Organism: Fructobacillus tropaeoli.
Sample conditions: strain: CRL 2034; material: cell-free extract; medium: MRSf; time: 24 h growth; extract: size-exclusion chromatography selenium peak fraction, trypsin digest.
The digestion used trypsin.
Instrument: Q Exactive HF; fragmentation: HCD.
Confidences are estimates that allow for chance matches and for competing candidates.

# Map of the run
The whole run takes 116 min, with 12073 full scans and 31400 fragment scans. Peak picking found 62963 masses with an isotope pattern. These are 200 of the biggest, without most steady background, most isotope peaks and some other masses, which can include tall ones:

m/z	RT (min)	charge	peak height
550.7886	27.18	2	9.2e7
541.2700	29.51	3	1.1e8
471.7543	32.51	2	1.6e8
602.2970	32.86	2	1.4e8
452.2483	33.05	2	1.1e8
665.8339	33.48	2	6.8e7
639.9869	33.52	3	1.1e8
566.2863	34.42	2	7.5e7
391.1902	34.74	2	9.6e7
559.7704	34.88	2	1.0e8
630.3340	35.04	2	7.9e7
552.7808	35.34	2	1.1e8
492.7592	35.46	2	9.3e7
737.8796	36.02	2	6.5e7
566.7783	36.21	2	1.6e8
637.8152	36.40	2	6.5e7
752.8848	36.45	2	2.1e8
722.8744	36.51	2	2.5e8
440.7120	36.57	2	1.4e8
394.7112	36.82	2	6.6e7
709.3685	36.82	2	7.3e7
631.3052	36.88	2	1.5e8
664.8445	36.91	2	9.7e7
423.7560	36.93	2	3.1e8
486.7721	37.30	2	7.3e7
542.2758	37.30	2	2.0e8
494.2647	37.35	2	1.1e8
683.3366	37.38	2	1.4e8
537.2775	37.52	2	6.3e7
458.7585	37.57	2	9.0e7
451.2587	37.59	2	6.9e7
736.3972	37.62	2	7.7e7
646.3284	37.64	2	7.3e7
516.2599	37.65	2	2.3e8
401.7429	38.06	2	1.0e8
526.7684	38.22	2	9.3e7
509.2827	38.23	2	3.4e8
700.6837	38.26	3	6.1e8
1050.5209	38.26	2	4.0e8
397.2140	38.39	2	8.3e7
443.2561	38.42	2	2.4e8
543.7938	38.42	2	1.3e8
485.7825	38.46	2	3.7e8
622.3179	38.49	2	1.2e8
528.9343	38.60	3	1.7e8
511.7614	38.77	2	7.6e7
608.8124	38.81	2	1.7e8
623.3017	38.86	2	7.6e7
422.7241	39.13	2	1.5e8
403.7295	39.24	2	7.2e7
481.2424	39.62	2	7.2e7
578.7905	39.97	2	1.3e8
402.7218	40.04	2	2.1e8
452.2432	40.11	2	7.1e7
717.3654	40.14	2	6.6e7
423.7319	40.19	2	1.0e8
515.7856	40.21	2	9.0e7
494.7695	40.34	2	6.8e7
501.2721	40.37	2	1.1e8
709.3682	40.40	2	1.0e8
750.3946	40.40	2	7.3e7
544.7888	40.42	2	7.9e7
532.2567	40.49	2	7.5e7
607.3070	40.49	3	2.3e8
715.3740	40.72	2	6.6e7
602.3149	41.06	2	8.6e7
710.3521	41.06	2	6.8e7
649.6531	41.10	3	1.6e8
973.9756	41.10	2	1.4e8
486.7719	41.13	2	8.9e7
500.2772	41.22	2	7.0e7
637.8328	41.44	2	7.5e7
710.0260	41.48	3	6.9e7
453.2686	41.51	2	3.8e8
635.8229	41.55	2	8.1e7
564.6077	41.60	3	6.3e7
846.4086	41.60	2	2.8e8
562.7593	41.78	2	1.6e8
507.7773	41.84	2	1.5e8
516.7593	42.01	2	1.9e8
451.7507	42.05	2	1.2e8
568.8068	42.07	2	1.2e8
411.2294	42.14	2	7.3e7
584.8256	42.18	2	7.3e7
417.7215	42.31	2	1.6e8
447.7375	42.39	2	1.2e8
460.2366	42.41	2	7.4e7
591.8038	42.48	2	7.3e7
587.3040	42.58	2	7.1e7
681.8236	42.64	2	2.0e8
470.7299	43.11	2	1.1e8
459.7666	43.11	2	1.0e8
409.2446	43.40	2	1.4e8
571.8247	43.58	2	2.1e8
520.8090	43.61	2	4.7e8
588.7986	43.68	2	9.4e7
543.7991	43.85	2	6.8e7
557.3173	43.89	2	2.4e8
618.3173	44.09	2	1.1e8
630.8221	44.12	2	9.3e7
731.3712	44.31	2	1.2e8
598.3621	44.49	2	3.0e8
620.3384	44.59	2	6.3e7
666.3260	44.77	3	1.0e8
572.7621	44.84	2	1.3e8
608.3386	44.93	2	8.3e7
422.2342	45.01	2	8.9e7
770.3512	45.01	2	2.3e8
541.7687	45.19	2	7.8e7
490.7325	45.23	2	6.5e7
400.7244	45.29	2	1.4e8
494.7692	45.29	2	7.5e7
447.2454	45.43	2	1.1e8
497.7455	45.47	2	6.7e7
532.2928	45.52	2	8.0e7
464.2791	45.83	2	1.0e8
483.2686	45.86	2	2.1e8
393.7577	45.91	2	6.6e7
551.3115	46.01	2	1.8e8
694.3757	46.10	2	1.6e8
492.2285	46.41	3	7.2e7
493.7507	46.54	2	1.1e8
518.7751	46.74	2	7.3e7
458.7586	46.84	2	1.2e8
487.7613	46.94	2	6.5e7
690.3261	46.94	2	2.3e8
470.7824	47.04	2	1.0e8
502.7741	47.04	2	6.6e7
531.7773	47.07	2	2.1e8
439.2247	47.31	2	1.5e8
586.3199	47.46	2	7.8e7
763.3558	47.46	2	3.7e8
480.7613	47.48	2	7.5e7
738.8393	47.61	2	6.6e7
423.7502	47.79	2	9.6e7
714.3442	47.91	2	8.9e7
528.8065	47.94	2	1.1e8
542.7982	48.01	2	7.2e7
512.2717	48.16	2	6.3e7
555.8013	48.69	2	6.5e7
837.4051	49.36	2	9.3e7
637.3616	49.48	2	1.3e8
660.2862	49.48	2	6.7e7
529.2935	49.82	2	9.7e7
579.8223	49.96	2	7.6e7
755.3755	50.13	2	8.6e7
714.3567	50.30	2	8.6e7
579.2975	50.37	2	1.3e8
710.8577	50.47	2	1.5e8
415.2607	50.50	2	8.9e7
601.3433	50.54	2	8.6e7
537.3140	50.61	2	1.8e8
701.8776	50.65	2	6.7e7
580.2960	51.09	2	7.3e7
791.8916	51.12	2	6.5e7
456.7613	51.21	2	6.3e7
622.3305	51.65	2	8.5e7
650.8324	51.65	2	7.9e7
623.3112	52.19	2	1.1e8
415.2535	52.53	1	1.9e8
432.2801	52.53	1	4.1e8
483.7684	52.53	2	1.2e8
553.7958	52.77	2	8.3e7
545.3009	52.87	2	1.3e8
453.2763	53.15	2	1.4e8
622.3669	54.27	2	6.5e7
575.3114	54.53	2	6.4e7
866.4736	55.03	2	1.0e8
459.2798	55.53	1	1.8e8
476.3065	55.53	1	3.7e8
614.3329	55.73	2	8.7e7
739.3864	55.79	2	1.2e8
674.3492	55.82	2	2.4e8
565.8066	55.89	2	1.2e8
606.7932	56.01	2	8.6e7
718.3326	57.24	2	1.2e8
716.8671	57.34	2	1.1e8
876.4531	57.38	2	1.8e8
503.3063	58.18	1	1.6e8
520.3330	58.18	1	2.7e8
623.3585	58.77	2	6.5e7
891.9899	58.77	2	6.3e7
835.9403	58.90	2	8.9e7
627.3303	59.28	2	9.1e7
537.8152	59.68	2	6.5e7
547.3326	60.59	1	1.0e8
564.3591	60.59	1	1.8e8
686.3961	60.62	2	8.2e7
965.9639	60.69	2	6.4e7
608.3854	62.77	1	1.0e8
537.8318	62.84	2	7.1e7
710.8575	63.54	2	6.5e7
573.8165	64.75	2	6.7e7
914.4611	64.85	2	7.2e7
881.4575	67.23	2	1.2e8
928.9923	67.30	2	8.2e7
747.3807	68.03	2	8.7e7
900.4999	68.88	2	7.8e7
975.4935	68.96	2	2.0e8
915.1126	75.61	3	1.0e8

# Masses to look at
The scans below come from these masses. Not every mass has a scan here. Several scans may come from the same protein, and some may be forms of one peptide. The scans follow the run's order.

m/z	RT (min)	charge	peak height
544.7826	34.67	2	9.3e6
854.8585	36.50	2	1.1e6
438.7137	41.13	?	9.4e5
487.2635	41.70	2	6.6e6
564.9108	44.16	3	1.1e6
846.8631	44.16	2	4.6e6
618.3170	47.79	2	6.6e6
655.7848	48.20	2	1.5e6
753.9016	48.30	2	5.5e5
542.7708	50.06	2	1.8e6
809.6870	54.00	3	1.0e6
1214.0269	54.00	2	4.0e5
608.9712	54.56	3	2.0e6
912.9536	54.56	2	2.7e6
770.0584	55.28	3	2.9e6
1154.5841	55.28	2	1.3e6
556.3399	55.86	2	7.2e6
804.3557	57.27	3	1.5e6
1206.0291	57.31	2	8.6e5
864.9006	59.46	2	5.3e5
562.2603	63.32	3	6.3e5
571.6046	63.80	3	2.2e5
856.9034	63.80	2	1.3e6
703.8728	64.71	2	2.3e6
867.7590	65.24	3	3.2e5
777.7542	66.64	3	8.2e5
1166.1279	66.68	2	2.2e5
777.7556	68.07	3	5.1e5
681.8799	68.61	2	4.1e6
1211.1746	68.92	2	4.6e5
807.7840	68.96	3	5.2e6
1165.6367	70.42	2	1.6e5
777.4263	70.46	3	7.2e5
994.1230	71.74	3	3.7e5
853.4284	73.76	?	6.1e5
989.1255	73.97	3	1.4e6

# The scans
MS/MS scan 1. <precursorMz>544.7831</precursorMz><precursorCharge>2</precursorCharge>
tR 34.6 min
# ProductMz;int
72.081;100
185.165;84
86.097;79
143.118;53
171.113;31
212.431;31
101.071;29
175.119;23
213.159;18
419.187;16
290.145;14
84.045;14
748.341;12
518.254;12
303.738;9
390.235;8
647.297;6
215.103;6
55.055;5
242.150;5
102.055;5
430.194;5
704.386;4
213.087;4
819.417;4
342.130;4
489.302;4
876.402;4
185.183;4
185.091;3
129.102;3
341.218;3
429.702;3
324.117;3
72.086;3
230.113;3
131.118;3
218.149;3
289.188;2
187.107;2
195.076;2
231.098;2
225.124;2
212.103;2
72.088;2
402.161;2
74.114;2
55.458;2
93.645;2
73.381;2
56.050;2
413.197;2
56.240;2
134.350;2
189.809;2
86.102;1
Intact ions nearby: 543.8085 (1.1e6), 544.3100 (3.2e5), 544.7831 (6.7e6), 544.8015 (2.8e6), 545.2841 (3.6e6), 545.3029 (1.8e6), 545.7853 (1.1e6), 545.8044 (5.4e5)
Peak annotations: [(175.119, "y1 +R"), (290.145, "y2 +D"), (419.187, "y3 +E"), (518.254, "y4 +V"), (647.297, "y5 +E"), (748.341, "y6 +T"), (876.402, "y7 +Q"), (213.159, "b2 +VI"), (341.218, "b3 +Q"), (402.161, "y3-NH3"), (429.702, "y7-H2O++"), (430.194, "y7-NH3++"), (185.165, "a2"), (212.103, "int(QT-H2O)"), (213.087, "int(TE-H2O)"), (230.113, "int(QT)"), (231.098, "int(TE)"), (242.150, "int(IQ)"), (72.081, "imm(V)"), (84.045, "imm(E-H2O)"), (86.097, "imm(L/I)"), (101.071, "imm(Q)"), (102.055, "imm(E)")]
Candidate: VIQTEVEDR
Probability: 0.99

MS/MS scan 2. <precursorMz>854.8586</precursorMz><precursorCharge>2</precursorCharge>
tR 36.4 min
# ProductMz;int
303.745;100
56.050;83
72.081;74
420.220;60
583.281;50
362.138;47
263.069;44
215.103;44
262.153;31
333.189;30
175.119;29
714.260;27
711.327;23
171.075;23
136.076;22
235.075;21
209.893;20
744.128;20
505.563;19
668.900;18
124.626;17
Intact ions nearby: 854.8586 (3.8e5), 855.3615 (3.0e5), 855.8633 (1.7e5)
Peak annotations: [(175.119, "y1 +R"), (262.153, "y2 +S"), (333.189, "y3 +A"), (420.220, "y4 +S"), (583.281, "y5 +Y"), (215.103, "b2 +VD"), (362.138, "b3 +M[Oxidation]"), (235.075, "int(M[Oxidation]S)"), (263.069, "int(DM[Oxidation])"), (72.081, "imm(V)"), (136.076, "imm(Y)")]
Candidate: VDM[Oxidation]SEYQEQYSASR
Probability: 0.99

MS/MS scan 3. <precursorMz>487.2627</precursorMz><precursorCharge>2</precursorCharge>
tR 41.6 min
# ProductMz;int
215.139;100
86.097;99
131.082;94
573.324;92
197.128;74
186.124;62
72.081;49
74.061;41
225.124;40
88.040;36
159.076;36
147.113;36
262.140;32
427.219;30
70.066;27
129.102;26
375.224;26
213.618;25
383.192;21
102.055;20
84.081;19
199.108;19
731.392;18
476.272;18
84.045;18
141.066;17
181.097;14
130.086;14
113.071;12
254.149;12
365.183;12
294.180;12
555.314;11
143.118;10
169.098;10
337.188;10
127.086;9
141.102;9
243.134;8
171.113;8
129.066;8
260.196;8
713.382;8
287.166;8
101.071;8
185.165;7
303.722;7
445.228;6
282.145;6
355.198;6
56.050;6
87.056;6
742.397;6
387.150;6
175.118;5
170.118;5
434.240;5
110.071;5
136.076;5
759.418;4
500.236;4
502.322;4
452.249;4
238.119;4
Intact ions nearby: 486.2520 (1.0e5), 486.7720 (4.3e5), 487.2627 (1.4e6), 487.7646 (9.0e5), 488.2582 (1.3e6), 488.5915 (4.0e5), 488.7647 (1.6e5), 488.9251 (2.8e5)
Peak annotations: [(147.113, "y1 +K"), (262.140, "y2 +D"), (375.224, "y3 +L"), (476.272, "y4 +T"), (573.324, "y5 +P"), (287.166, "y5++"), (731.392, "y7 +GT"), (243.134, "b2 +EL"), (129.102, "y1-H2O"), (130.086, "y1-NH3"), (555.314, "y5-H2O"), (713.382, "y7-H2O"), (225.124, "b2-H2O"), (282.145, "b3-H2O"), (383.192, "b4-H2O"), (102.055, "a1"), (215.139, "a2"), (131.082, "int(GT-CO)"), (141.066, "int(GT-H2O)"), (143.118, "int(LG-CO)"), (159.076, "int(GT)"), (171.113, "int(LG)"), (181.097, "int(TP-H2O)"), (199.108, "int(TP)"), (427.219, "int(PTLD)"), (70.066, "imm(P)"), (74.061, "imm(T)"), (84.045, "imm(E-H2O)"), (84.081, "imm(K-NH3)"), (86.097, "imm(L/I)"), (88.040, "imm(D)")]
Candidate: ELGTPTLDK
Probability: 0.98

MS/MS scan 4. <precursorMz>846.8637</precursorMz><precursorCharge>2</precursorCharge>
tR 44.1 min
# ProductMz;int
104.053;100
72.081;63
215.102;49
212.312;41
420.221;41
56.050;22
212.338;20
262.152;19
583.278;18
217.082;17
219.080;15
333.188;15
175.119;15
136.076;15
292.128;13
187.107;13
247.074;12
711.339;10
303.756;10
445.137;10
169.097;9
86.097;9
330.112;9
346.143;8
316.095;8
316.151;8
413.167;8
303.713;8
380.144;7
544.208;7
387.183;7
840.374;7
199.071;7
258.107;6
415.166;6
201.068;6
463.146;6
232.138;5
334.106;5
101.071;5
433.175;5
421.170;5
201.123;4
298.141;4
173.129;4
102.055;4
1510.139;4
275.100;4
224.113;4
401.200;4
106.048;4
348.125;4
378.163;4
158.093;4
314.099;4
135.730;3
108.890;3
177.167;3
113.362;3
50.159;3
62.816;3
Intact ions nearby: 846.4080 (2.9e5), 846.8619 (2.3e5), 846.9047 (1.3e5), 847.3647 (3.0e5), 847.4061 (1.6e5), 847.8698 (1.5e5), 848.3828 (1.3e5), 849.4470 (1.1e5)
Compared with scan 2, the neutral mass is about 15.99 Da lighter. The peaks in common include scan 2's b2, y1, y2, y3, y4 and y5. Moved by the same mass: that scan's b3 to 346.143.
Peak annotations: [(175.119, "y1 +R"), (262.152, "y2 +S"), (333.188, "y3 +A"), (420.221, "y4 +S"), (583.278, "y5 +Y"), (711.339, "y6 +Q"), (840.374, "y7 +E"), (215.102, "b2 +VD"), (346.143, "b3 +M"), (433.175, "b4 +S"), (158.093, "y1-NH3"), (415.166, "b4-H2O"), (544.208, "b5-H2O"), (187.107, "a2"), (199.071, "int(SE-H2O)"), (201.068, "int(MS-H2O)"), (217.082, "int(SE)"), (219.080, "int(MS)"), (247.074, "int(DM)"), (258.107, "int(QE)"), (292.128, "int(YQ)"), (316.095, "int(DMS-H2O)"), (330.112, "int(MSE-H2O)"), (334.106, "int(DMS)"), (348.125, "int(MSE)"), (380.144, "int(SEY)"), (421.170, "int(EYQ)"), (463.146, "int(DMSE)"), (72.081, "imm(V)"), (101.071, "imm(Q)"), (102.055, "imm(E)"), (104.053, "imm(M)"), (136.076, "imm(Y)")]
Candidate: VDMSEYQEQYSASR
Probability: 0.99

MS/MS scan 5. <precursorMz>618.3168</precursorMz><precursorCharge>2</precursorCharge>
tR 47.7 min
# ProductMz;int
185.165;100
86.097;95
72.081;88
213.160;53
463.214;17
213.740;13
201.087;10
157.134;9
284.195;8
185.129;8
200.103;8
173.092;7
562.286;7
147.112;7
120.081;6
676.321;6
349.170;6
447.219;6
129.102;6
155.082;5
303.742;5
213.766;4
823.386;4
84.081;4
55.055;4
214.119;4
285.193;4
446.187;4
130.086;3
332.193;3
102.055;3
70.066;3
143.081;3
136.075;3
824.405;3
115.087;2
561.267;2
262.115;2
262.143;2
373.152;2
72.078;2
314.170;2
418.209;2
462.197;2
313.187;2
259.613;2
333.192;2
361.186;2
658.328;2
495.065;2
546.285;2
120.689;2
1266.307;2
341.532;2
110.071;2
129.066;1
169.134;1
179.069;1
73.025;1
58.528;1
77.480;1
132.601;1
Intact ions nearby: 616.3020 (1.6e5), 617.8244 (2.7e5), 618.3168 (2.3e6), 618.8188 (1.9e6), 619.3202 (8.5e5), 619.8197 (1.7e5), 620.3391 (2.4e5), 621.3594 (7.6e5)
Peak annotations: [(147.112, "y1 +K"), (262.143, "y2 +D"), (349.170, "y3 +S"), (463.214, "y4 +N"), (562.286, "y5 +V"), (676.321, "y6 +N"), (823.386, "y7 +F"), (213.160, "b2 +VL"), (284.195, "b3 +A"), (129.102, "y1-H2O"), (130.086, "y1-NH3"), (446.187, "y4-NH3"), (185.165, "a2"), (157.134, "int(LA-CO)"), (173.092, "int(AE-CO)"), (185.129, "int(LA)"), (201.087, "int(AE)"), (214.119, "int(NV)"), (262.115, "int(FN)"), (314.170, "int(LAE)"), (361.186, "int(FNV)"), (462.197, "int(AEFN)"), (72.081, "imm(V)"), (84.081, "imm(K-NH3)"), (86.097, "imm(L/I)"), (102.055, "imm(E)"), (120.081, "imm(F)")]
Candidate: VLAEFNVNSDK
Probability: 0.99

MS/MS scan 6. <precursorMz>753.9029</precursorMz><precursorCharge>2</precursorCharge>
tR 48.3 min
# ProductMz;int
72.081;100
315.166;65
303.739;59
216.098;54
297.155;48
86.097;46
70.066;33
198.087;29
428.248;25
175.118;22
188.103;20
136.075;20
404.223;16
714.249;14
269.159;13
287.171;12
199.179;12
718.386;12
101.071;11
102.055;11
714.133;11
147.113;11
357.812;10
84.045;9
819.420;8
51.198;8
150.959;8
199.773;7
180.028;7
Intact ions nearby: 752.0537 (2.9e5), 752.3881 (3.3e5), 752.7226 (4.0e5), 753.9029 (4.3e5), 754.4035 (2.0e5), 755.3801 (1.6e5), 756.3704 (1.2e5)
Peak annotations: [(175.118, "y1 +R"), (404.223, "y4 +GAT"), (718.386, "y7 +SNL"), (819.420, "y8 +T"), (216.098, "b2 +NT"), (315.166, "b3 +V"), (428.248, "b4 +I"), (198.087, "b2-H2O"), (297.155, "b3-H2O"), (188.103, "a2"), (287.171, "a3"), (72.081, "imm(V)"), (86.097, "imm(L/I)")]
Candidate: NTVIIM[Oxidation]TSNLGATR
Probability: 0.99

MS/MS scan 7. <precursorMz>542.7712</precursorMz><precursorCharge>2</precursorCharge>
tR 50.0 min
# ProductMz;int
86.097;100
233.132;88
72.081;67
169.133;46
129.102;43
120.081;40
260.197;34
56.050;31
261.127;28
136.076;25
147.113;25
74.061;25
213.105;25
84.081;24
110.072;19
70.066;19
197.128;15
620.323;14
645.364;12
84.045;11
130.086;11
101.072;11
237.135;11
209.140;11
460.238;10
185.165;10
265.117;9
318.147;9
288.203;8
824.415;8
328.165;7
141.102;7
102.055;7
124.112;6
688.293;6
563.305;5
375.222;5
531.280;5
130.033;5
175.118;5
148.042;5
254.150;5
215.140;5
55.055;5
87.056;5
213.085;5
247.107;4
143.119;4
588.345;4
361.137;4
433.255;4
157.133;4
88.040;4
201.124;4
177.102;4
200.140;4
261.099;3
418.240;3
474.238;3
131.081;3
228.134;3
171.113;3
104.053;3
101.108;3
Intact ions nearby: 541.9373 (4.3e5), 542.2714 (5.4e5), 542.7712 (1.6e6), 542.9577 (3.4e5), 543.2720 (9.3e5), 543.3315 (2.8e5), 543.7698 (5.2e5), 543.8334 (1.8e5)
Peak annotations: [(147.113, "y1 +K"), (260.197, "y2 +L"), (375.222, "y3 +D"), (563.305, "y5 +ST"), (620.323, "y6 +G"), (824.415, "y8 +GF"), (261.127, "b2 +M[Oxidation]L"), (318.147, "b3 +G"), (129.102, "y1-H2O"), (130.086, "y1-NH3"), (197.128, "b2-CH4SO"), (254.150, "b3-CH4SO"), (233.132, "a2"), (361.137, "int(GSTD)"), (74.061, "imm(T)"), (84.081, "imm(K-NH3)"), (86.097, "imm(L/I)"), (88.040, "imm(D)"), (101.108, "imm(K)"), (104.053, "imm(M)"), (120.081, "imm(F)")]
Candidate: M[Oxidation]LGFGSTDLK
Probability: 0.99

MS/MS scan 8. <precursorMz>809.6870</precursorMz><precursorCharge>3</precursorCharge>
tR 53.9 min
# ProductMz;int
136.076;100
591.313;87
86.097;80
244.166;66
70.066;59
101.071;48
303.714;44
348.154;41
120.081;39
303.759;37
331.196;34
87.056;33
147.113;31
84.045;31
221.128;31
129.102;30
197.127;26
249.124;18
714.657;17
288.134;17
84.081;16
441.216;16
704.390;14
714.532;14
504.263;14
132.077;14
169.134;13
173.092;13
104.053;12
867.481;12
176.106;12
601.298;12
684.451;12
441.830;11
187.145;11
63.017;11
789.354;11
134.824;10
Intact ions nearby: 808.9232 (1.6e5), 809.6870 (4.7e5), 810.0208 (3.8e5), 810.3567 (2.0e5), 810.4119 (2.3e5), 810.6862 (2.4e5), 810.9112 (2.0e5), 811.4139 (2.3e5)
Peak annotations: [(147.113, "y1 +K"), (244.166, "y2 +P"), (331.196, "y3 +S"), (591.313, "y5 +PY"), (704.390, "y6 +L"), (249.124, "b2 +FT"), (129.102, "y1-H2O"), (288.134, "b3-H2O"), (221.128, "a2"), (348.154, "int(PYS)"), (70.066, "imm(P)"), (84.045, "imm(E-H2O)"), (84.081, "imm(K-NH3)"), (86.097, "imm(L/I)"), (87.056, "imm(N)"), (101.071, "imm(Q)"), (104.053, "imm(M)"), (120.081, "imm(F)"), (136.076, "imm(Y)")]
Candidate: FTGYGM[Oxidation]DQDANQESYLPYSPK
Probability: 0.90

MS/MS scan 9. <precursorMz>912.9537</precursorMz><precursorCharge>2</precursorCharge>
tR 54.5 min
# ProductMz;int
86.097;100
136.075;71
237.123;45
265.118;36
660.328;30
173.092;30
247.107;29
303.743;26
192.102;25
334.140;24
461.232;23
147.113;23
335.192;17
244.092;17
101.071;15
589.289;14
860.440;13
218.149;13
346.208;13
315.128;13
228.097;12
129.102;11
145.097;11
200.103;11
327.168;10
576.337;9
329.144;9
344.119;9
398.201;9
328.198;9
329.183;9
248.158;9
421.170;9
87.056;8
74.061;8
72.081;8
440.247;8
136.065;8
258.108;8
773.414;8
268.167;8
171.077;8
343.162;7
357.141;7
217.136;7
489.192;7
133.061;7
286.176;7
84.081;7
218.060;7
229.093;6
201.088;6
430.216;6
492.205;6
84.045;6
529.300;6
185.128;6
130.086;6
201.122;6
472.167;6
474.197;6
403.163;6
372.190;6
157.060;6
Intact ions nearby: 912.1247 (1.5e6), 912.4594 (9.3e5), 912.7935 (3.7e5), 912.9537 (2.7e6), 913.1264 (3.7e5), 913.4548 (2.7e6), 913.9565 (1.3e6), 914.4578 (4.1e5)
Peak annotations: [(147.113, "y1 +K"), (218.149, "y2 +A"), (346.208, "y3 +Q"), (461.232, "y4 +D"), (589.289, "y5 +Q"), (660.328, "y6 +A"), (773.414, "y7 +L"), (860.440, "y8 +S"), (265.118, "b2 +YT"), (129.102, "y1-H2O"), (130.086, "y1-NH3"), (201.122, "y2-NH3"), (328.198, "y3-H2O"), (329.183, "y3-NH3"), (247.107, "b2-H2O"), (334.140, "b3-H2O"), (421.170, "b4-H2O"), (492.205, "b5-H2O"), (237.123, "a2"), (173.092, "int(AE-CO)"), (185.128, "int(LA)"), (200.103, "int(AQ)"), (201.088, "int(AE)"), (244.092, "int(EN)"), (315.128, "int(AEN)"), (343.162, "int(ENV)"), (72.081, "imm(V)"), (74.061, "imm(T)"), (84.045, "imm(E-H2O)"), (84.081, "imm(K-NH3)"), (86.097, "imm(L/I)"), (87.056, "imm(N)"), (101.071, "imm(Q)"), (136.075, "imm(Y)")]
Candidate: YTSSAENVLSLAQDQAK
Probability: 0.99

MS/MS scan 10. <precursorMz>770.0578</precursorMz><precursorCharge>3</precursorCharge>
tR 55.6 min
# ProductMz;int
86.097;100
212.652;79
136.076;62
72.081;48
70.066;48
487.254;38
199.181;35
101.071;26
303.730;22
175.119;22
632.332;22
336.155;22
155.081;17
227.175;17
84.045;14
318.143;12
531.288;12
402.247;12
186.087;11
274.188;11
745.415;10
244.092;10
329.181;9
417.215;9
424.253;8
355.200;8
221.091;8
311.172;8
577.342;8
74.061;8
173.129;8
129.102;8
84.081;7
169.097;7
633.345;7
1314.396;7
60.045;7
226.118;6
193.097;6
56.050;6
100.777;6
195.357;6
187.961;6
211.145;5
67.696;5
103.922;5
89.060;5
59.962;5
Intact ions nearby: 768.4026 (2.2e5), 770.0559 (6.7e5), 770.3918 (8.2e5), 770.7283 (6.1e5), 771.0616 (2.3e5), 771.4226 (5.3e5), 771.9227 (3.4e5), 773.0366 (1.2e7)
Peak annotations: [(175.119, "y1 +R"), (274.188, "y2 +V"), (402.247, "y3 +Q"), (531.288, "y4 +E"), (632.332, "y5 +T"), (745.415, "y6 +L"), (227.175, "b2 +LI"), (424.253, "b5-H2O"), (199.181, "a2"), (155.081, "int(PG)"), (169.097, "int(AP)"), (186.087, "int(QG)"), (193.097, "int(GY-CO)"), (221.091, "int(GY)"), (226.118, "int(APG)"), (244.092, "int(DQ)"), (318.143, "int(PGY)"), (329.181, "int(IGSA)"), (417.215, "int(PGYV)"), (60.045, "imm(S)"), (70.066, "imm(P)"), (72.081, "imm(V)"), (74.061, "imm(T)"), (84.045, "imm(E-H2O)"), (86.097, "imm(L/I)"), (101.071, "imm(Q)"), (136.076, "imm(Y)")]
Candidate: LIGSAPGYVGYDQGGQLTEQVR
Probability: 0.90

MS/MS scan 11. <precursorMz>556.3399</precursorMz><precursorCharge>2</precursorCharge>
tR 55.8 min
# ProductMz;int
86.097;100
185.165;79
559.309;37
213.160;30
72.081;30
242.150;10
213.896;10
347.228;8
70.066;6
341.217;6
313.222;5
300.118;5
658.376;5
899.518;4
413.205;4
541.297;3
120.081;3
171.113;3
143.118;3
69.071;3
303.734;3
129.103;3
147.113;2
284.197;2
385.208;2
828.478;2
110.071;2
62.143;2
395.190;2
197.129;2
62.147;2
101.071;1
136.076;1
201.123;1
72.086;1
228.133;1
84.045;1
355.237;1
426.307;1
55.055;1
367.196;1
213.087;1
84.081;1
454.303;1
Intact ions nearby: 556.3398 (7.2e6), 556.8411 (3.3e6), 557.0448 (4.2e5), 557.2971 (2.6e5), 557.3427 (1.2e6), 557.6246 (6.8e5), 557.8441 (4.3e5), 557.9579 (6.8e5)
Peak annotations: [(147.113, "y1 +K"), (347.228, "y3 +SL"), (559.309, "y5 +PD"), (658.376, "y6 +V"), (828.478, "y8 +GL"), (899.518, "y9 +A"), (213.160, "b2 +IV"), (284.197, "b3 +A"), (341.217, "b4 +G"), (454.303, "b5 +L"), (129.103, "y1-H2O"), (541.297, "y5-H2O"), (185.165, "a2"), (313.222, "a4"), (426.307, "a5"), (143.118, "int(VA-CO)"), (171.113, "int(VA)"), (197.129, "int(VP)"), (201.123, "int(SL)"), (213.087, "int(PD)"), (228.133, "int(VAG)"), (242.150, "int(AGL)"), (300.118, "int(PDS)"), (413.205, "int(PDSL)"), (70.066, "imm(P)"), (72.081, "imm(V)"), (84.081, "imm(K-NH3)"), (86.097, "imm(L/I)")]
Candidate: IVAGLVPDSLK
Probability: 0.99

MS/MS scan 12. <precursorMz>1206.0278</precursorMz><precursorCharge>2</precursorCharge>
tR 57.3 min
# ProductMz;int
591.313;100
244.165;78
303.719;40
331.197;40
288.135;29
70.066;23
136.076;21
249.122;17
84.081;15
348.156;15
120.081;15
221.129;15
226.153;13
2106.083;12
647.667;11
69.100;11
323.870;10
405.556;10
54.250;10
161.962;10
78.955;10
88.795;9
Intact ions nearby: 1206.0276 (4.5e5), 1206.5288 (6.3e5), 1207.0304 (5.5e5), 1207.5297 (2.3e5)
Compared with scan 8, the neutral mass is about 16.00 Da lighter. Shared peaks include scan 8's b2, y2, y3 and y5.
Peak annotations: [(244.165, "y2 +PK"), (331.197, "y3 +S"), (591.313, "y5 +PY"), (249.122, "b2 +FT"), (226.153, "y2-H2O"), (288.135, "b3-H2O"), (221.129, "a2"), (348.156, "int(PYS)"), (70.066, "imm(P)"), (84.081, "imm(K-NH3)"), (120.081, "imm(F)"), (136.076, "imm(Y)")]
Candidate: FTGYGMDQDANQESYLPYSPK
Probability: 0.60

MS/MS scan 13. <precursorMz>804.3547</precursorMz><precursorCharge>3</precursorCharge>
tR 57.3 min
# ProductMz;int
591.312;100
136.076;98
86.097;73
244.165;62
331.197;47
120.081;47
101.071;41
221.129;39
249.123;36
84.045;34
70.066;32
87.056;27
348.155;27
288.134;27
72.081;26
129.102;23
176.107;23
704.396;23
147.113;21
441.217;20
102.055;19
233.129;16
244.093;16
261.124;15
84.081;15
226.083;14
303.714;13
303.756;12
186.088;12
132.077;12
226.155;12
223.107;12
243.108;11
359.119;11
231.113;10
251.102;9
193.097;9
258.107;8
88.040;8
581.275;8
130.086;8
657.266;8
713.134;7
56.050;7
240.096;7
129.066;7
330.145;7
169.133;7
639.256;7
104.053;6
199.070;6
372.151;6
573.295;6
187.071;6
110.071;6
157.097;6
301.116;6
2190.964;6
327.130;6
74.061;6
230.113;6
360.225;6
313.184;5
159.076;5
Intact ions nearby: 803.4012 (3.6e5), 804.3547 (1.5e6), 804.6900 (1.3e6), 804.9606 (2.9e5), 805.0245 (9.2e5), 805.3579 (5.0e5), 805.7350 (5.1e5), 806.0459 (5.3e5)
Compared with scan 8, this peptide measures about 16.00 Da lighter. The peaks in common include that scan's b2, y1, y2, y3, y5 and y6.
Peak annotations: [(147.113, "y1 +K"), (74.061, "y1++"), (244.165, "y2 +P"), (331.197, "y3 +S"), (591.312, "y5 +PY"), (704.396, "y6 +L"), (249.123, "b2 +FT"), (657.266, "b6"), (129.102, "y1-H2O"), (130.086, "y1-NH3"), (226.155, "y2-H2O"), (313.184, "y3-H2O"), (157.097, "y3-H2O++"), (231.113, "b2-H2O"), (288.134, "b3-H2O"), (639.256, "b6-H2O"), (221.129, "a2"), (159.076, "int(TG)"), (186.088, "int(AN)"), (187.071, "int(DA)"), (223.107, "int(SY-CO)"), (230.113, "int(QE-CO)"), (233.129, "int(PY-CO)"), (240.096, "int(QE-H2O)"), (243.108, "int(NQ)"), (244.093, "int(DQ)"), (251.102, "int(SY)"), (258.107, "int(QE)"), (261.124, "int(PY)"), (301.116, "int(DAN)"), (330.145, "int(PYS-H2O)"), (348.155, "int(PYS)"), (359.119, "int(DQD)"), (372.151, "int(NQE)"), (70.066, "imm(P)"), (84.045, "imm(E-H2O)"), (84.081, "imm(K-NH3)"), (86.097, "imm(L/I)"), (87.056, "imm(N)"), (88.040, "imm(D)"), (101.071, "imm(Q)"), (102.055, "imm(E)"), (104.053, "imm(M)"), (120.081, "imm(F)"), (136.076, "imm(Y)")]
Candidate: FTGYGMDQDANQESYLPYSPK
Probability: 0.90

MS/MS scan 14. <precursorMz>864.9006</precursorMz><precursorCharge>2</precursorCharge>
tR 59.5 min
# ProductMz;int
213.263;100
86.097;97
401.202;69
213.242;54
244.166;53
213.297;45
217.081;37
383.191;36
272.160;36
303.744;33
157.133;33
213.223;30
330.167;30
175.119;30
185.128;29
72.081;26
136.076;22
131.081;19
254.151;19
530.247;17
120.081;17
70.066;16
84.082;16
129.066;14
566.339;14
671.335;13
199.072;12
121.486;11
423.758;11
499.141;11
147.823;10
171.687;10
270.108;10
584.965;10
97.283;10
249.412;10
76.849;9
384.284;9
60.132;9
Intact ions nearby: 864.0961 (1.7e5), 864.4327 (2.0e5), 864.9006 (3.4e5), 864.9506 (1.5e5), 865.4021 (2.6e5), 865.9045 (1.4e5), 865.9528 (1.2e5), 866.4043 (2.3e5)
Peak annotations: [(175.119, "y1 +R"), (185.128, "b2 +AL"), (272.160, "b3 +S"), (401.202, "b4 +E"), (254.151, "b3-H2O"), (383.191, "b4-H2O"), (157.133, "a2"), (244.166, "a3"), (199.072, "int(SE-H2O)"), (217.081, "int(SE)"), (330.167, "int(LSE)"), (86.097, "imm(L/I)"), (120.081, "imm(F)")]
Candidate: ALSEIM[Oxidation]FGSEDNMIR
Probability: 0.70
Competing matches: ALSEIMFGSEDNM[Oxidation]IR (0.20)
The fragments leave the site open.

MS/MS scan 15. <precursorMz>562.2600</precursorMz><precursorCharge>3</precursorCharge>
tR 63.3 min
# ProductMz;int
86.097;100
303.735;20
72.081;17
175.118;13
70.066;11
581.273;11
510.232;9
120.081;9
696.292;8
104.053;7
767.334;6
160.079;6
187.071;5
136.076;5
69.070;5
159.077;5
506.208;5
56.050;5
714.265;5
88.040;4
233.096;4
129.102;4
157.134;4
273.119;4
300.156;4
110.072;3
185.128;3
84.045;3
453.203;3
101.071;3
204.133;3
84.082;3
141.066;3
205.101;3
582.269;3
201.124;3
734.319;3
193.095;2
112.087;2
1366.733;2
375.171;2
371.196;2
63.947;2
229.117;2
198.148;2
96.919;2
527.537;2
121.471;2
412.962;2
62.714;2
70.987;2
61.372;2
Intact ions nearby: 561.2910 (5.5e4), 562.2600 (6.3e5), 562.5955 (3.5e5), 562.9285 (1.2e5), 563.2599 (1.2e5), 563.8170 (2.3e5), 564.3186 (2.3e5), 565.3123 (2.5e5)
Peak annotations: [(175.118, "y1 +R"), (453.203, "y3 +YD"), (510.232, "y4 +G"), (581.273, "y5 +A"), (696.292, "y6 +D"), (767.334, "y7 +A"), (233.096, "b2 +MT"), (506.208, "b5 +MAA"), (734.319, "b7 +ID"), (273.119, "y2-NH3"), (375.171, "y7-H2O++"), (205.101, "a2"), (157.134, "int(AI-CO)"), (159.077, "int(DA-CO)"), (185.128, "int(AI)"), (187.071, "int(DA)"), (201.124, "int(ID-CO)"), (229.117, "int(ID)"), (300.156, "int(AID)"), (86.097, "imm(L/I)"), (88.040, "imm(D)"), (104.053, "imm(M)"), (112.087, "imm(R-NH3)"), (136.076, "imm(Y)")]
Candidate: MTMAAIDAIADAGYDR
Probability: 0.99

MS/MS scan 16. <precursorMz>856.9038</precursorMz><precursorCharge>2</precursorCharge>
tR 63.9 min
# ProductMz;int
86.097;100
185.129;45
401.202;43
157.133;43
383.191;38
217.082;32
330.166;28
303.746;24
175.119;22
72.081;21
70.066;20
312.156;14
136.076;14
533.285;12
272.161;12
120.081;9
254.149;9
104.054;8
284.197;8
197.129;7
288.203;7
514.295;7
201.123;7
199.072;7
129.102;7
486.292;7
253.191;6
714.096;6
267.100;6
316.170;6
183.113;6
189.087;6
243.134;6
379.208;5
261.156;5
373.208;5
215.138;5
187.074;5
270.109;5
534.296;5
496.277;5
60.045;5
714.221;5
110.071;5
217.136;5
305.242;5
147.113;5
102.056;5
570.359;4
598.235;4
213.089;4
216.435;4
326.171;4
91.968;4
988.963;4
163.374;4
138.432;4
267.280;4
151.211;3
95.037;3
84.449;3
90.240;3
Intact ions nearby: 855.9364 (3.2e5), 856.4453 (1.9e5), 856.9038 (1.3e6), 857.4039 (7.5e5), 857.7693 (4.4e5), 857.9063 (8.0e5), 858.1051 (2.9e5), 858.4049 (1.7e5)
Peak annotations: [(175.119, "y1 +R"), (288.203, "y2 +I"), (533.285, "y4 +NM"), (185.129, "b2 +AL"), (272.161, "b3 +S"), (401.202, "b4 +E"), (254.149, "b3-H2O"), (383.191, "b4-H2O"), (496.277, "b5-H2O"), (157.133, "a2"), (373.208, "a4"), (183.113, "int(LS-H2O)"), (189.087, "int(SE-CO)"), (199.072, "int(SE-H2O)"), (201.123, "int(LS)"), (215.138, "int(EI-CO)"), (217.082, "int(SE)"), (243.134, "int(EI)"), (312.156, "int(LSE-H2O)"), (330.166, "int(LSE)"), (60.045, "imm(S)"), (86.097, "imm(L/I)"), (102.056, "imm(E)"), (104.054, "imm(M)"), (120.081, "imm(F)")]
Candidate: ALSEIMFGSEDNMIR
Probability: 0.99

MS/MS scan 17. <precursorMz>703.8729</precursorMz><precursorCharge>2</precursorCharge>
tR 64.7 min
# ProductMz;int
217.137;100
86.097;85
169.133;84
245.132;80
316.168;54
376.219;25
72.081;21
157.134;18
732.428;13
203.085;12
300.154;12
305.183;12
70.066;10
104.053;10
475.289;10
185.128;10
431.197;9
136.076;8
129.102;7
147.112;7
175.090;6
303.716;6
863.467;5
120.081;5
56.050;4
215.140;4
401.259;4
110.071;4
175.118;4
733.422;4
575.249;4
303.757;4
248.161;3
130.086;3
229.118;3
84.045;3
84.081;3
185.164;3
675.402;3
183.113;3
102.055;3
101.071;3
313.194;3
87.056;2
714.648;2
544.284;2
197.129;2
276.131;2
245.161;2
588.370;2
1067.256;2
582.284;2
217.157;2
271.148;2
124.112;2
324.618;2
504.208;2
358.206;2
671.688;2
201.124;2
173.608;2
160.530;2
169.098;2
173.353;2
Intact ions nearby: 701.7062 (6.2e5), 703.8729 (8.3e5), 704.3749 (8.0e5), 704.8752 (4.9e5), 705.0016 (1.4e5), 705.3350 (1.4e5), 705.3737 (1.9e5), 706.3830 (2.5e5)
Peak annotations: [(147.112, "y1 +K"), (248.161, "y2 +T"), (305.183, "y3 +G"), (376.219, "y4 +A"), (475.289, "y5 +V"), (588.370, "y6 +L"), (675.402, "y7 +S"), (732.428, "y8 +G"), (863.467, "y9 +M"), (245.132, "b2 +LM"), (316.168, "b3 +A"), (544.284, "b5 +LD"), (129.102, "y1-H2O"), (130.086, "y1-NH3"), (358.206, "y4-H2O"), (217.137, "a2"), (157.134, "int(AL-CO)"), (175.090, "int(MA-CO)"), (183.113, "int(SL-H2O)"), (185.128, "int(AL)"), (201.124, "int(SL)"), (203.085, "int(MA)"), (229.118, "int(LD)"), (300.154, "int(ALD)"), (431.197, "int(MALD)"), (72.081, "imm(V)"), (84.081, "imm(K-NH3)"), (86.097, "imm(L/I)"), (104.053, "imm(M)")]
Candidate: LMALDMGSLVAGTK
Probability: 0.99

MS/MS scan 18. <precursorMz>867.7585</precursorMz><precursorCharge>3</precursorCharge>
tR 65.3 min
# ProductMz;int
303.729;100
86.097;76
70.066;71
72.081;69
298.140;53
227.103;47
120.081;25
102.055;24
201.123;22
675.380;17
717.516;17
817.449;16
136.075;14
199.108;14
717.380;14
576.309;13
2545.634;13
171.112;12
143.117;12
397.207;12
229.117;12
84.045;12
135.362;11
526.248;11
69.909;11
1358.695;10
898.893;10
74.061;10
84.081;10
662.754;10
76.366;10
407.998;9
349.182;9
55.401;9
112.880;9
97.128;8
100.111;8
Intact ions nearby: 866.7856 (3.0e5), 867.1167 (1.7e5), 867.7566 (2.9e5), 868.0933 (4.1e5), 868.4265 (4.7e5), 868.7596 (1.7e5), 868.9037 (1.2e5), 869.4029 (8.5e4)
Peak annotations: [(349.182, "y3 +SSR"), (576.309, "y5 +NL"), (675.380, "y6 +V"), (817.449, "y8 +AA"), (298.140, "int(PEA)"), (397.207, "int(PEAV)"), (526.248, "int(PEAVE)"), (70.066, "imm(P)"), (72.081, "imm(V)"), (84.045, "imm(E-H2O)"), (86.097, "imm(L/I)"), (102.055, "imm(E)"), (120.081, "imm(F)")]
Candidate: FENFHQVDIEPEAVEAAVNLSSR
Probability: 0.60

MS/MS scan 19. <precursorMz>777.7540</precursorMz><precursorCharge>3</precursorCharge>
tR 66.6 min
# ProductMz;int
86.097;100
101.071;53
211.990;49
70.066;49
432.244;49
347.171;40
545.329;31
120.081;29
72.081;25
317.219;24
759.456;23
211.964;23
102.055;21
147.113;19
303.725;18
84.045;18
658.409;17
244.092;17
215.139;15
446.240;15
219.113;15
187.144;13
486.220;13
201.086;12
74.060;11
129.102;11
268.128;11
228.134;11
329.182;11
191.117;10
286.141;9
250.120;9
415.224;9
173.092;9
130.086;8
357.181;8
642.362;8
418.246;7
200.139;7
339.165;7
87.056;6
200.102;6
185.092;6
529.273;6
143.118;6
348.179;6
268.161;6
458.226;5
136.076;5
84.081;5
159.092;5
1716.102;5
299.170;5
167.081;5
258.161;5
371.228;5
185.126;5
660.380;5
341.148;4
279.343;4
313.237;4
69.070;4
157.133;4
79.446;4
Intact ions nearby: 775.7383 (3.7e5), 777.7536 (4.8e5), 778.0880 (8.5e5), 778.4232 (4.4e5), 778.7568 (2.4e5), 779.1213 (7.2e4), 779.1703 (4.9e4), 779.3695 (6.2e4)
Peak annotations: [(147.113, "y1 +K"), (74.060, "y1++"), (317.219, "y3 +GI"), (432.244, "y4 +N[Deamidated]"), (545.329, "y5 +L"), (658.409, "y6 +I"), (759.456, "y7 +T"), (219.113, "b2 +FA"), (347.171, "b3 +Q"), (446.240, "b4 +V"), (660.380, "b6 +TI"), (129.102, "y1-H2O"), (130.086, "y1-NH3"), (415.224, "y4-NH3"), (371.228, "y7-H2O++"), (529.273, "b5-H2O"), (642.362, "b6-H2O"), (191.117, "a2"), (418.246, "a4"), (157.133, "int(AI-CO)"), (167.081, "int(PS-H2O)"), (173.092, "int(TA)"), (185.092, "int(PS)"), (185.126, "int(AI)"), (187.144, "int(TI-CO)"), (200.102, "int(AQ)"), (200.139, "int(QV-CO)"), (201.086, "int(AE)"), (215.139, "int(TI)"), (228.134, "int(QV)"), (244.092, "int(NE)"), (268.128, "int(PST-H2O)"), (286.141, "int(PST)"), (299.170, "int(AQV)"), (329.182, "int(QVT)"), (341.148, "int(NEP)"), (458.226, "int(TINE)"), (486.220, "int(PSTAE)"), (70.066, "imm(P)"), (72.081, "imm(V)"), (84.045, "imm(E-H2O)"), (84.081, "imm(K-NH3)"), (86.097, "imm(L/I)"), (87.056, "imm(N)"), (101.071, "imm(Q)"), (102.055, "imm(E)"), (120.081, "imm(F)")]
Candidate: FAQVTINEPSTAEAITILN[Deamidated]GIK
Probability: 0.90

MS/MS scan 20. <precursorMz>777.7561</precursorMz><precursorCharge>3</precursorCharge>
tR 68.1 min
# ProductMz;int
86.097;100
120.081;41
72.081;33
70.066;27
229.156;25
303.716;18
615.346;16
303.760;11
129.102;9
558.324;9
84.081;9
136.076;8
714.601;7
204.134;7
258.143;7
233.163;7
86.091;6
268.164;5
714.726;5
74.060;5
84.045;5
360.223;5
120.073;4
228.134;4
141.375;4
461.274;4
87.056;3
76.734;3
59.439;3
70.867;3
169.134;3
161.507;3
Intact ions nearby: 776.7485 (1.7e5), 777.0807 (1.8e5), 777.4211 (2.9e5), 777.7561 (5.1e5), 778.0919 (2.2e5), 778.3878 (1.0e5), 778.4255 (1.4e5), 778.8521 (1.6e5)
Peak annotations: [(74.060, "y1++ +K"), (204.134, "y2 +G"), (360.223, "y4 +GV"), (461.274, "y5 +T"), (558.324, "y6 +P"), (615.346, "y7 +G"), (258.143, "b3 +SGL"), (129.102, "y1-H2O"), (268.164, "int(PIG)"), (70.066, "imm(P)"), (72.081, "imm(V)"), (84.081, "imm(K-NH3)"), (86.097, "imm(L/I)"), (87.056, "imm(N)"), (120.081, "imm(F)")]
Candidate: SGLSDPNRPIGTFLFLGPTGVGK via the M+1 peak
Probability: 0.90

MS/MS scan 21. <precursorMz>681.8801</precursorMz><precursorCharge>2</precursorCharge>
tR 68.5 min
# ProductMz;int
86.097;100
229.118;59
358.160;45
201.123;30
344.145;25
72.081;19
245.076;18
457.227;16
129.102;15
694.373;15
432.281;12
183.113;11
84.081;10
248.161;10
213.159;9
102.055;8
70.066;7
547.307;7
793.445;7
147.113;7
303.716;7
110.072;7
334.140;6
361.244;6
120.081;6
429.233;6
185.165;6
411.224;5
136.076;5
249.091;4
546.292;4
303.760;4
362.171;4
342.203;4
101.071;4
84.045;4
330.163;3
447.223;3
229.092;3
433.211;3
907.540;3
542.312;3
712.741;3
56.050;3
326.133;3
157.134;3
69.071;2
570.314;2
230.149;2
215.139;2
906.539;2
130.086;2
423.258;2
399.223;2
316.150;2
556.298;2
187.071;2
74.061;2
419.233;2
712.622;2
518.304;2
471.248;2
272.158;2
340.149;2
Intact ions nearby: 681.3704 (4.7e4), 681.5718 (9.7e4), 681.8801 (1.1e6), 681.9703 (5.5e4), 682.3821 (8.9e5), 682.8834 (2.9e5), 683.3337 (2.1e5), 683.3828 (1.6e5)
Peak annotations: [(147.113, "y1 +K"), (248.161, "y2 +T"), (361.244, "y3 +L"), (432.281, "y4 +A"), (547.307, "y5 +D"), (694.373, "y6 +F"), (793.445, "y7 +V"), (906.539, "y8 +L"), (229.118, "b2 +ID"), (358.160, "b3 +E"), (457.227, "b4 +V"), (570.314, "b5 +L"), (129.102, "y1-H2O"), (130.086, "y1-NH3"), (230.149, "y2-H2O"), (340.149, "b3-H2O"), (201.123, "a2"), (330.163, "a3"), (429.233, "a4"), (185.165, "int(VL-CO)"), (187.071, "int(DA)"), (213.159, "int(VL)"), (215.139, "int(LT)"), (245.076, "int(DE)"), (326.133, "int(DEV-H2O)"), (334.140, "int(FDA)"), (342.203, "int(EVL)"), (344.145, "int(DEV)"), (362.171, "int(VFD)"), (433.211, "int(VFDA)"), (447.223, "int(FDAL)"), (72.081, "imm(V)"), (74.061, "imm(T)"), (84.045, "imm(E-H2O)"), (84.081, "imm(K-NH3)"), (86.097, "imm(L/I)"), (102.055, "imm(E)"), (120.081, "imm(F)")]
Candidate: IDEVLVFDALTK
Probability: 0.99

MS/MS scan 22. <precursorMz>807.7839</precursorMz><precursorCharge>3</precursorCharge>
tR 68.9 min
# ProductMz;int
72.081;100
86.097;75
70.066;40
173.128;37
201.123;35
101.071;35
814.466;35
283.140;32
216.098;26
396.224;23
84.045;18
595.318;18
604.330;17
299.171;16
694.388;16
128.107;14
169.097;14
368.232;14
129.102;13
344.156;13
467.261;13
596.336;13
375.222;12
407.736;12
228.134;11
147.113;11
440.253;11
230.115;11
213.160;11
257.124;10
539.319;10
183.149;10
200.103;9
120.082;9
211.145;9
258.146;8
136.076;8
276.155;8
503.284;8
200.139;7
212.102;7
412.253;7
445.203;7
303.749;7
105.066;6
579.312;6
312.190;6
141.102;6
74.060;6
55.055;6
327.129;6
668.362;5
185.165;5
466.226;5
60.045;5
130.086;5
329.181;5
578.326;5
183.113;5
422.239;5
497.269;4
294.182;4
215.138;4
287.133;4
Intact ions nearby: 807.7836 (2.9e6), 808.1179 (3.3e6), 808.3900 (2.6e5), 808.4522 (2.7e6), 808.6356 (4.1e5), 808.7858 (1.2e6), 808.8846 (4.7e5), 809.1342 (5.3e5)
Peak annotations: [(147.113, "y1 +K"), (74.060, "y1++"), (276.155, "y2 +E"), (375.222, "y3 +V"), (503.284, "y4 +Q"), (604.330, "y5 +T"), (814.466, "y7 +PL"), (407.736, "y7++"), (201.123, "b2 +VT"), (596.336, "b6"), (129.102, "y1-H2O"), (130.086, "y1-NH3"), (258.146, "y2-H2O"), (183.113, "b2-H2O"), (466.226, "b5-NH3"), (578.326, "b6-H2O"), (579.312, "b6-NH3"), (173.128, "a2"), (141.102, "int(PA-CO)"), (169.097, "int(PA)"), (183.149, "int(PL-CO)"), (185.165, "int(VI-CO)"), (200.103, "int(AQ)"), (200.139, "int(NI-CO)"), (211.145, "int(PL)"), (212.102, "int(QT-H2O)"), (213.160, "int(VI)"), (215.138, "int(LT)"), (216.098, "int(SQ)"), (228.134, "int(NI)"), (230.115, "int(QT)"), (257.124, "int(QQ)"), (283.140, "int(PAN)"), (287.133, "int(QTG)"), (294.182, "int(PLT-H2O)"), (299.171, "int(ANI)"), (312.190, "int(PLT)"), (329.181, "int(ISQ)"), (344.156, "int(SQQ)"), (396.224, "int(PANI)"), (412.253, "int(IAQV)"), (440.253, "int(PLTQ)"), (445.203, "int(SQQT)"), (467.261, "int(PANIA)"), (539.319, "int(PLTQV)"), (595.318, "int(PANIAQ)"), (668.362, "int(PLTQVE)"), (60.045, "imm(S)"), (70.066, "imm(P)"), (72.081, "imm(V)"), (84.045, "imm(E-H2O)"), (86.097, "imm(L/I)"), (101.071, "imm(Q)")]
Candidate: VTPANIAQVISQQTGVPLTQVEK
Probability: 0.90

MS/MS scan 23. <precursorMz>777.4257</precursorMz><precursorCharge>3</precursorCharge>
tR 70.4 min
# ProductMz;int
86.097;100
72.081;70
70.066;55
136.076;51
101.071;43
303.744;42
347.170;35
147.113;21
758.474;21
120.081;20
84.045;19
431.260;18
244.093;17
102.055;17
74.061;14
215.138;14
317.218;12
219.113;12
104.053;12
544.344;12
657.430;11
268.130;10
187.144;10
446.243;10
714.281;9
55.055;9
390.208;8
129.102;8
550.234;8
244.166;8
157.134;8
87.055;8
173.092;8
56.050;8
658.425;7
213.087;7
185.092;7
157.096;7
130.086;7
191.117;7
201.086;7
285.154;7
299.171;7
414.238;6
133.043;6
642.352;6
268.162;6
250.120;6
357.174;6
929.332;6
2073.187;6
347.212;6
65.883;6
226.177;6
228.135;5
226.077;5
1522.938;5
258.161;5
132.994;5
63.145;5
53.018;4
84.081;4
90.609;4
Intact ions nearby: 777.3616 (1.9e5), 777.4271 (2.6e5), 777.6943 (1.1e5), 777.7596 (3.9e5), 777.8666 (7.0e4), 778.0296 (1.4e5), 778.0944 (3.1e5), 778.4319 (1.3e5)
Relative to scan 19, this peptide measures about 0.98 Da lighter. Shared peaks include that scan's b2, b3, b4, y1, y1++ and y3. Moved by the same mass: scan 19's y4 to 431.260, y5 to 544.344, y6 to 657.430, y7 to 758.474.
Peak annotations: [(147.113, "y1 +K"), (74.061, "y1++"), (317.218, "y3 +GI"), (431.260, "y4 +N"), (544.344, "y5 +L"), (657.430, "y6 +I"), (758.474, "y7 +T"), (219.113, "b2 +FA"), (347.170, "b3 +Q"), (446.243, "b4 +V"), (129.102, "y1-H2O"), (130.086, "y1-NH3"), (414.238, "y4-NH3"), (642.352, "b6-H2O"), (191.117, "a2"), (157.096, "int(PS-CO)"), (173.092, "int(TA)"), (185.092, "int(PS)"), (187.144, "int(TI-CO)"), (201.086, "int(AE)"), (215.138, "int(TI)"), (228.135, "int(QV)"), (244.093, "int(NE)"), (285.154, "int(LNG)"), (299.171, "int(AQV)"), (357.174, "int(INE)"), (70.066, "imm(P)"), (72.081, "imm(V)"), (84.045, "imm(E-H2O)"), (84.081, "imm(K-NH3)"), (86.097, "imm(L/I)"), (87.055, "imm(N)"), (101.071, "imm(Q)"), (102.055, "imm(E)"), (120.081, "imm(F)")]
Candidate: FAQVTINEPSTAEAITILNGIK
Probability: 0.90

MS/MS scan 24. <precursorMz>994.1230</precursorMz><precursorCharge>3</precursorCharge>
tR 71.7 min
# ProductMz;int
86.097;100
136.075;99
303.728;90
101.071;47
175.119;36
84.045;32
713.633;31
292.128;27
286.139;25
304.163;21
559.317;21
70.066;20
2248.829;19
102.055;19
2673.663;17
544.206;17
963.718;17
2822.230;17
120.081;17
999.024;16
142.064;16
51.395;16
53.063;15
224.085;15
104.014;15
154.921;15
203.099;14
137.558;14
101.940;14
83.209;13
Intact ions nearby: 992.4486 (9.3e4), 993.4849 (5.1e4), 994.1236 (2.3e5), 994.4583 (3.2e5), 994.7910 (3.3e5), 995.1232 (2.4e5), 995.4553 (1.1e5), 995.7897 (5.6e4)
Peak annotations: [(175.119, "y1 +R"), (304.163, "y2 +E"), (559.317, "y5 +AAL"), (286.139, "b3 +GDL"), (544.206, "b5-NH3"), (292.128, "int(YQ)"), (84.045, "imm(E-H2O)"), (86.097, "imm(L/I)"), (101.071, "imm(Q)"), (102.055, "imm(E)"), (120.081, "imm(F)"), (136.075, "imm(Y)")]
Candidate: GDLQM[Oxidation]LGATTFDEYQQYIESDAALER
Probability: 0.60

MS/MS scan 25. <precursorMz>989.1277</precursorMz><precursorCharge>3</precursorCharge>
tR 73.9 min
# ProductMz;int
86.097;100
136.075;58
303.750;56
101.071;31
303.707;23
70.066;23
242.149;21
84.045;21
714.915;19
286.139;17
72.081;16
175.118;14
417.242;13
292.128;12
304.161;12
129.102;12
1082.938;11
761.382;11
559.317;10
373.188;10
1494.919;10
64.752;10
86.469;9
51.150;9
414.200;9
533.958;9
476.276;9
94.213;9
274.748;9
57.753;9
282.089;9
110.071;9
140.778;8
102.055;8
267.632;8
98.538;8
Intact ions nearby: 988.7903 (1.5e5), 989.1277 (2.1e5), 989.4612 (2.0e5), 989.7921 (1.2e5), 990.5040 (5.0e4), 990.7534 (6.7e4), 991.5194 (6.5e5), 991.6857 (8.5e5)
Peak annotations: [(175.118, "y1 +R"), (304.161, "y2 +E"), (417.242, "y3 +L"), (559.317, "y5 +AA"), (761.382, "y7 +SD"), (286.139, "b3 +GDL"), (414.200, "b4 +Q"), (242.149, "int(LGA)"), (373.188, "int(LQM)"), (84.045, "imm(E-H2O)"), (86.097, "imm(L/I)"), (101.071, "imm(Q)"), (102.055, "imm(E)"), (136.075, "imm(Y)")]
Candidate: GDLQMLGATTFDEYQQYIESDAALER via the M+1 peak
Probability: 0.90

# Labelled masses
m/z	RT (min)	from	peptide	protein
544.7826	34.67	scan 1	VIQTEVEDR	ATP-binding subunit ClpA (ClpA) (A0A3F3H046)
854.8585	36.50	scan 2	VDM[Oxidation]SEYQEQYSASR	ATP-binding subunit ClpA (ClpA) (A0A3F3H046)
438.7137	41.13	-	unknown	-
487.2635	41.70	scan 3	ELGTPTLDK	ATP-binding subunit ClpA (ClpA) (A0A3F3H046)
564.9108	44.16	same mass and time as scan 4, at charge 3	VDMSEYQEQYSASR	ATP-binding subunit ClpA (ClpA) (A0A3F3H046)
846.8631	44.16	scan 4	VDMSEYQEQYSASR	ATP-binding subunit ClpA (ClpA) (A0A3F3H046)
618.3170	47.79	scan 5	VLAEFNVNSDK	ATP-binding subunit ClpA (ClpA) (A0A3F3H046)
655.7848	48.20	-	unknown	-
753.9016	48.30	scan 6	NTVIIM[Oxidation]TSNLGATR	ATP-binding subunit ClpA (ClpA) (A0A3F3H046)
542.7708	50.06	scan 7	M[Oxidation]LGFGSTDLK	ATP-binding subunit ClpA (ClpA) (A0A3F3H046)
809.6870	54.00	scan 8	FTGYGM[Oxidation]DQDANQESYLPYSPK	ATP-binding subunit ClpA (ClpA) (A0A3F3H046)
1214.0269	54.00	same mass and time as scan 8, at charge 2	FTGYGM[Oxidation]DQDANQESYLPYSPK	ATP-binding subunit ClpA (ClpA) (A0A3F3H046)
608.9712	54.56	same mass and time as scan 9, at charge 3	YTSSAENVLSLAQDQAK	ATP-binding subunit ClpA (ClpA) (A0A3F3H046)
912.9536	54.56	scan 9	YTSSAENVLSLAQDQAK	ATP-binding subunit ClpA (ClpA) (A0A3F3H046)
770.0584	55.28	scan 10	LIGSAPGYVGYDQGGQLTEQVR	ATP-binding subunit ClpA (ClpA) (A0A3F3H046)
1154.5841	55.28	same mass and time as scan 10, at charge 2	LIGSAPGYVGYDQGGQLTEQVR	ATP-binding subunit ClpA (ClpA) (A0A3F3H046)
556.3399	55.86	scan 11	IVAGLVPDSLK	ATP-binding subunit ClpA (ClpA) (A0A3F3H046)
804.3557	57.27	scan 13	FTGYGMDQDANQESYLPYSPK	ATP-binding subunit ClpA (ClpA) (A0A3F3H046)
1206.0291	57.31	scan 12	FTGYGMDQDANQESYLPYSPK (uncertain)	ATP-binding subunit ClpA (ClpA) (A0A3F3H046), if the peptide is right
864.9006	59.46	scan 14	ALSEIM[Oxidation]FGSEDNMIR (site uncertain)	ATP-binding subunit ClpA (ClpA) (A0A3F3H046)
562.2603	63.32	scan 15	MTMAAIDAIADAGYDR	ATP-binding subunit ClpA (ClpA) (A0A3F3H046)
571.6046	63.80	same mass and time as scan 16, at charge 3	ALSEIMFGSEDNMIR	ATP-binding subunit ClpA (ClpA) (A0A3F3H046)
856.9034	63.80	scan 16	ALSEIMFGSEDNMIR	ATP-binding subunit ClpA (ClpA) (A0A3F3H046)
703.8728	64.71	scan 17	LMALDMGSLVAGTK	ATP-binding subunit ClpA (ClpA) (A0A3F3H046)
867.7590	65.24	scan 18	FENFHQVDIEPEAVEAAVNLSSR (uncertain)	ATP-binding subunit ClpA (ClpA) (A0A3F3H046), if the peptide is right
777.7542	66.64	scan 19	FAQVTINEPSTAEAITILN[Deamidated]GIK	ATP-binding subunit ClpA (ClpA) (A0A3F3H046)
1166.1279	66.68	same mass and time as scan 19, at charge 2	FAQVTINEPSTAEAITILN[Deamidated]GIK	ATP-binding subunit ClpA (ClpA) (A0A3F3H046)
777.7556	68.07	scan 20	SGLSDPNRPIGTFLFLGPTGVGK via the M+1 peak	ATP-binding subunit ClpA (ClpA) (A0A3F3H046)
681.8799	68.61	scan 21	IDEVLVFDALTK	ATP-binding subunit ClpA (ClpA) (A0A3F3H046)
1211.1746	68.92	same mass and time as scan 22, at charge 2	VTPANIAQVISQQTGVPLTQVEK	ATP-binding subunit ClpA (ClpA) (A0A3F3H046)
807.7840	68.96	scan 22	VTPANIAQVISQQTGVPLTQVEK	ATP-binding subunit ClpA (ClpA) (A0A3F3H046)
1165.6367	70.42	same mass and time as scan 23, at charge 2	FAQVTINEPSTAEAITILNGIK	ATP-binding subunit ClpA (ClpA) (A0A3F3H046)
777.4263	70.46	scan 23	FAQVTINEPSTAEAITILNGIK	ATP-binding subunit ClpA (ClpA) (A0A3F3H046)
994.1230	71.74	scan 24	GDLQM[Oxidation]LGATTFDEYQQYIESDAALER (uncertain)	ATP-binding subunit ClpA (ClpA) (A0A3F3H046), if the peptide is right
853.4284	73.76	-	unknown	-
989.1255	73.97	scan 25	GDLQMLGATTFDEYQQYIESDAALER via the M+1 peak	ATP-binding subunit ClpA (ClpA) (A0A3F3H046)

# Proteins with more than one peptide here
- Scans 1, 2, 3, 4, 5, 6, 7, 8, 9, 10, 11, 13, 14, 15, 16, 17, 19, 20, 21, 22, 23 and 25: 18 peptides of ATP-binding subunit ClpA (ClpA) (FTRO_0050940, A0A3F3H046). These scans cover residues 5-21, 48-58, 66-86, 161-169, 229-239, 243-256, 311-336, 338-359, 478-500, 536-558, 564-614, 658-671, 677-686, 712-723, 750-765 and 775-783 of its 827 residues. Scans 12, 18 and 24 may belong here too.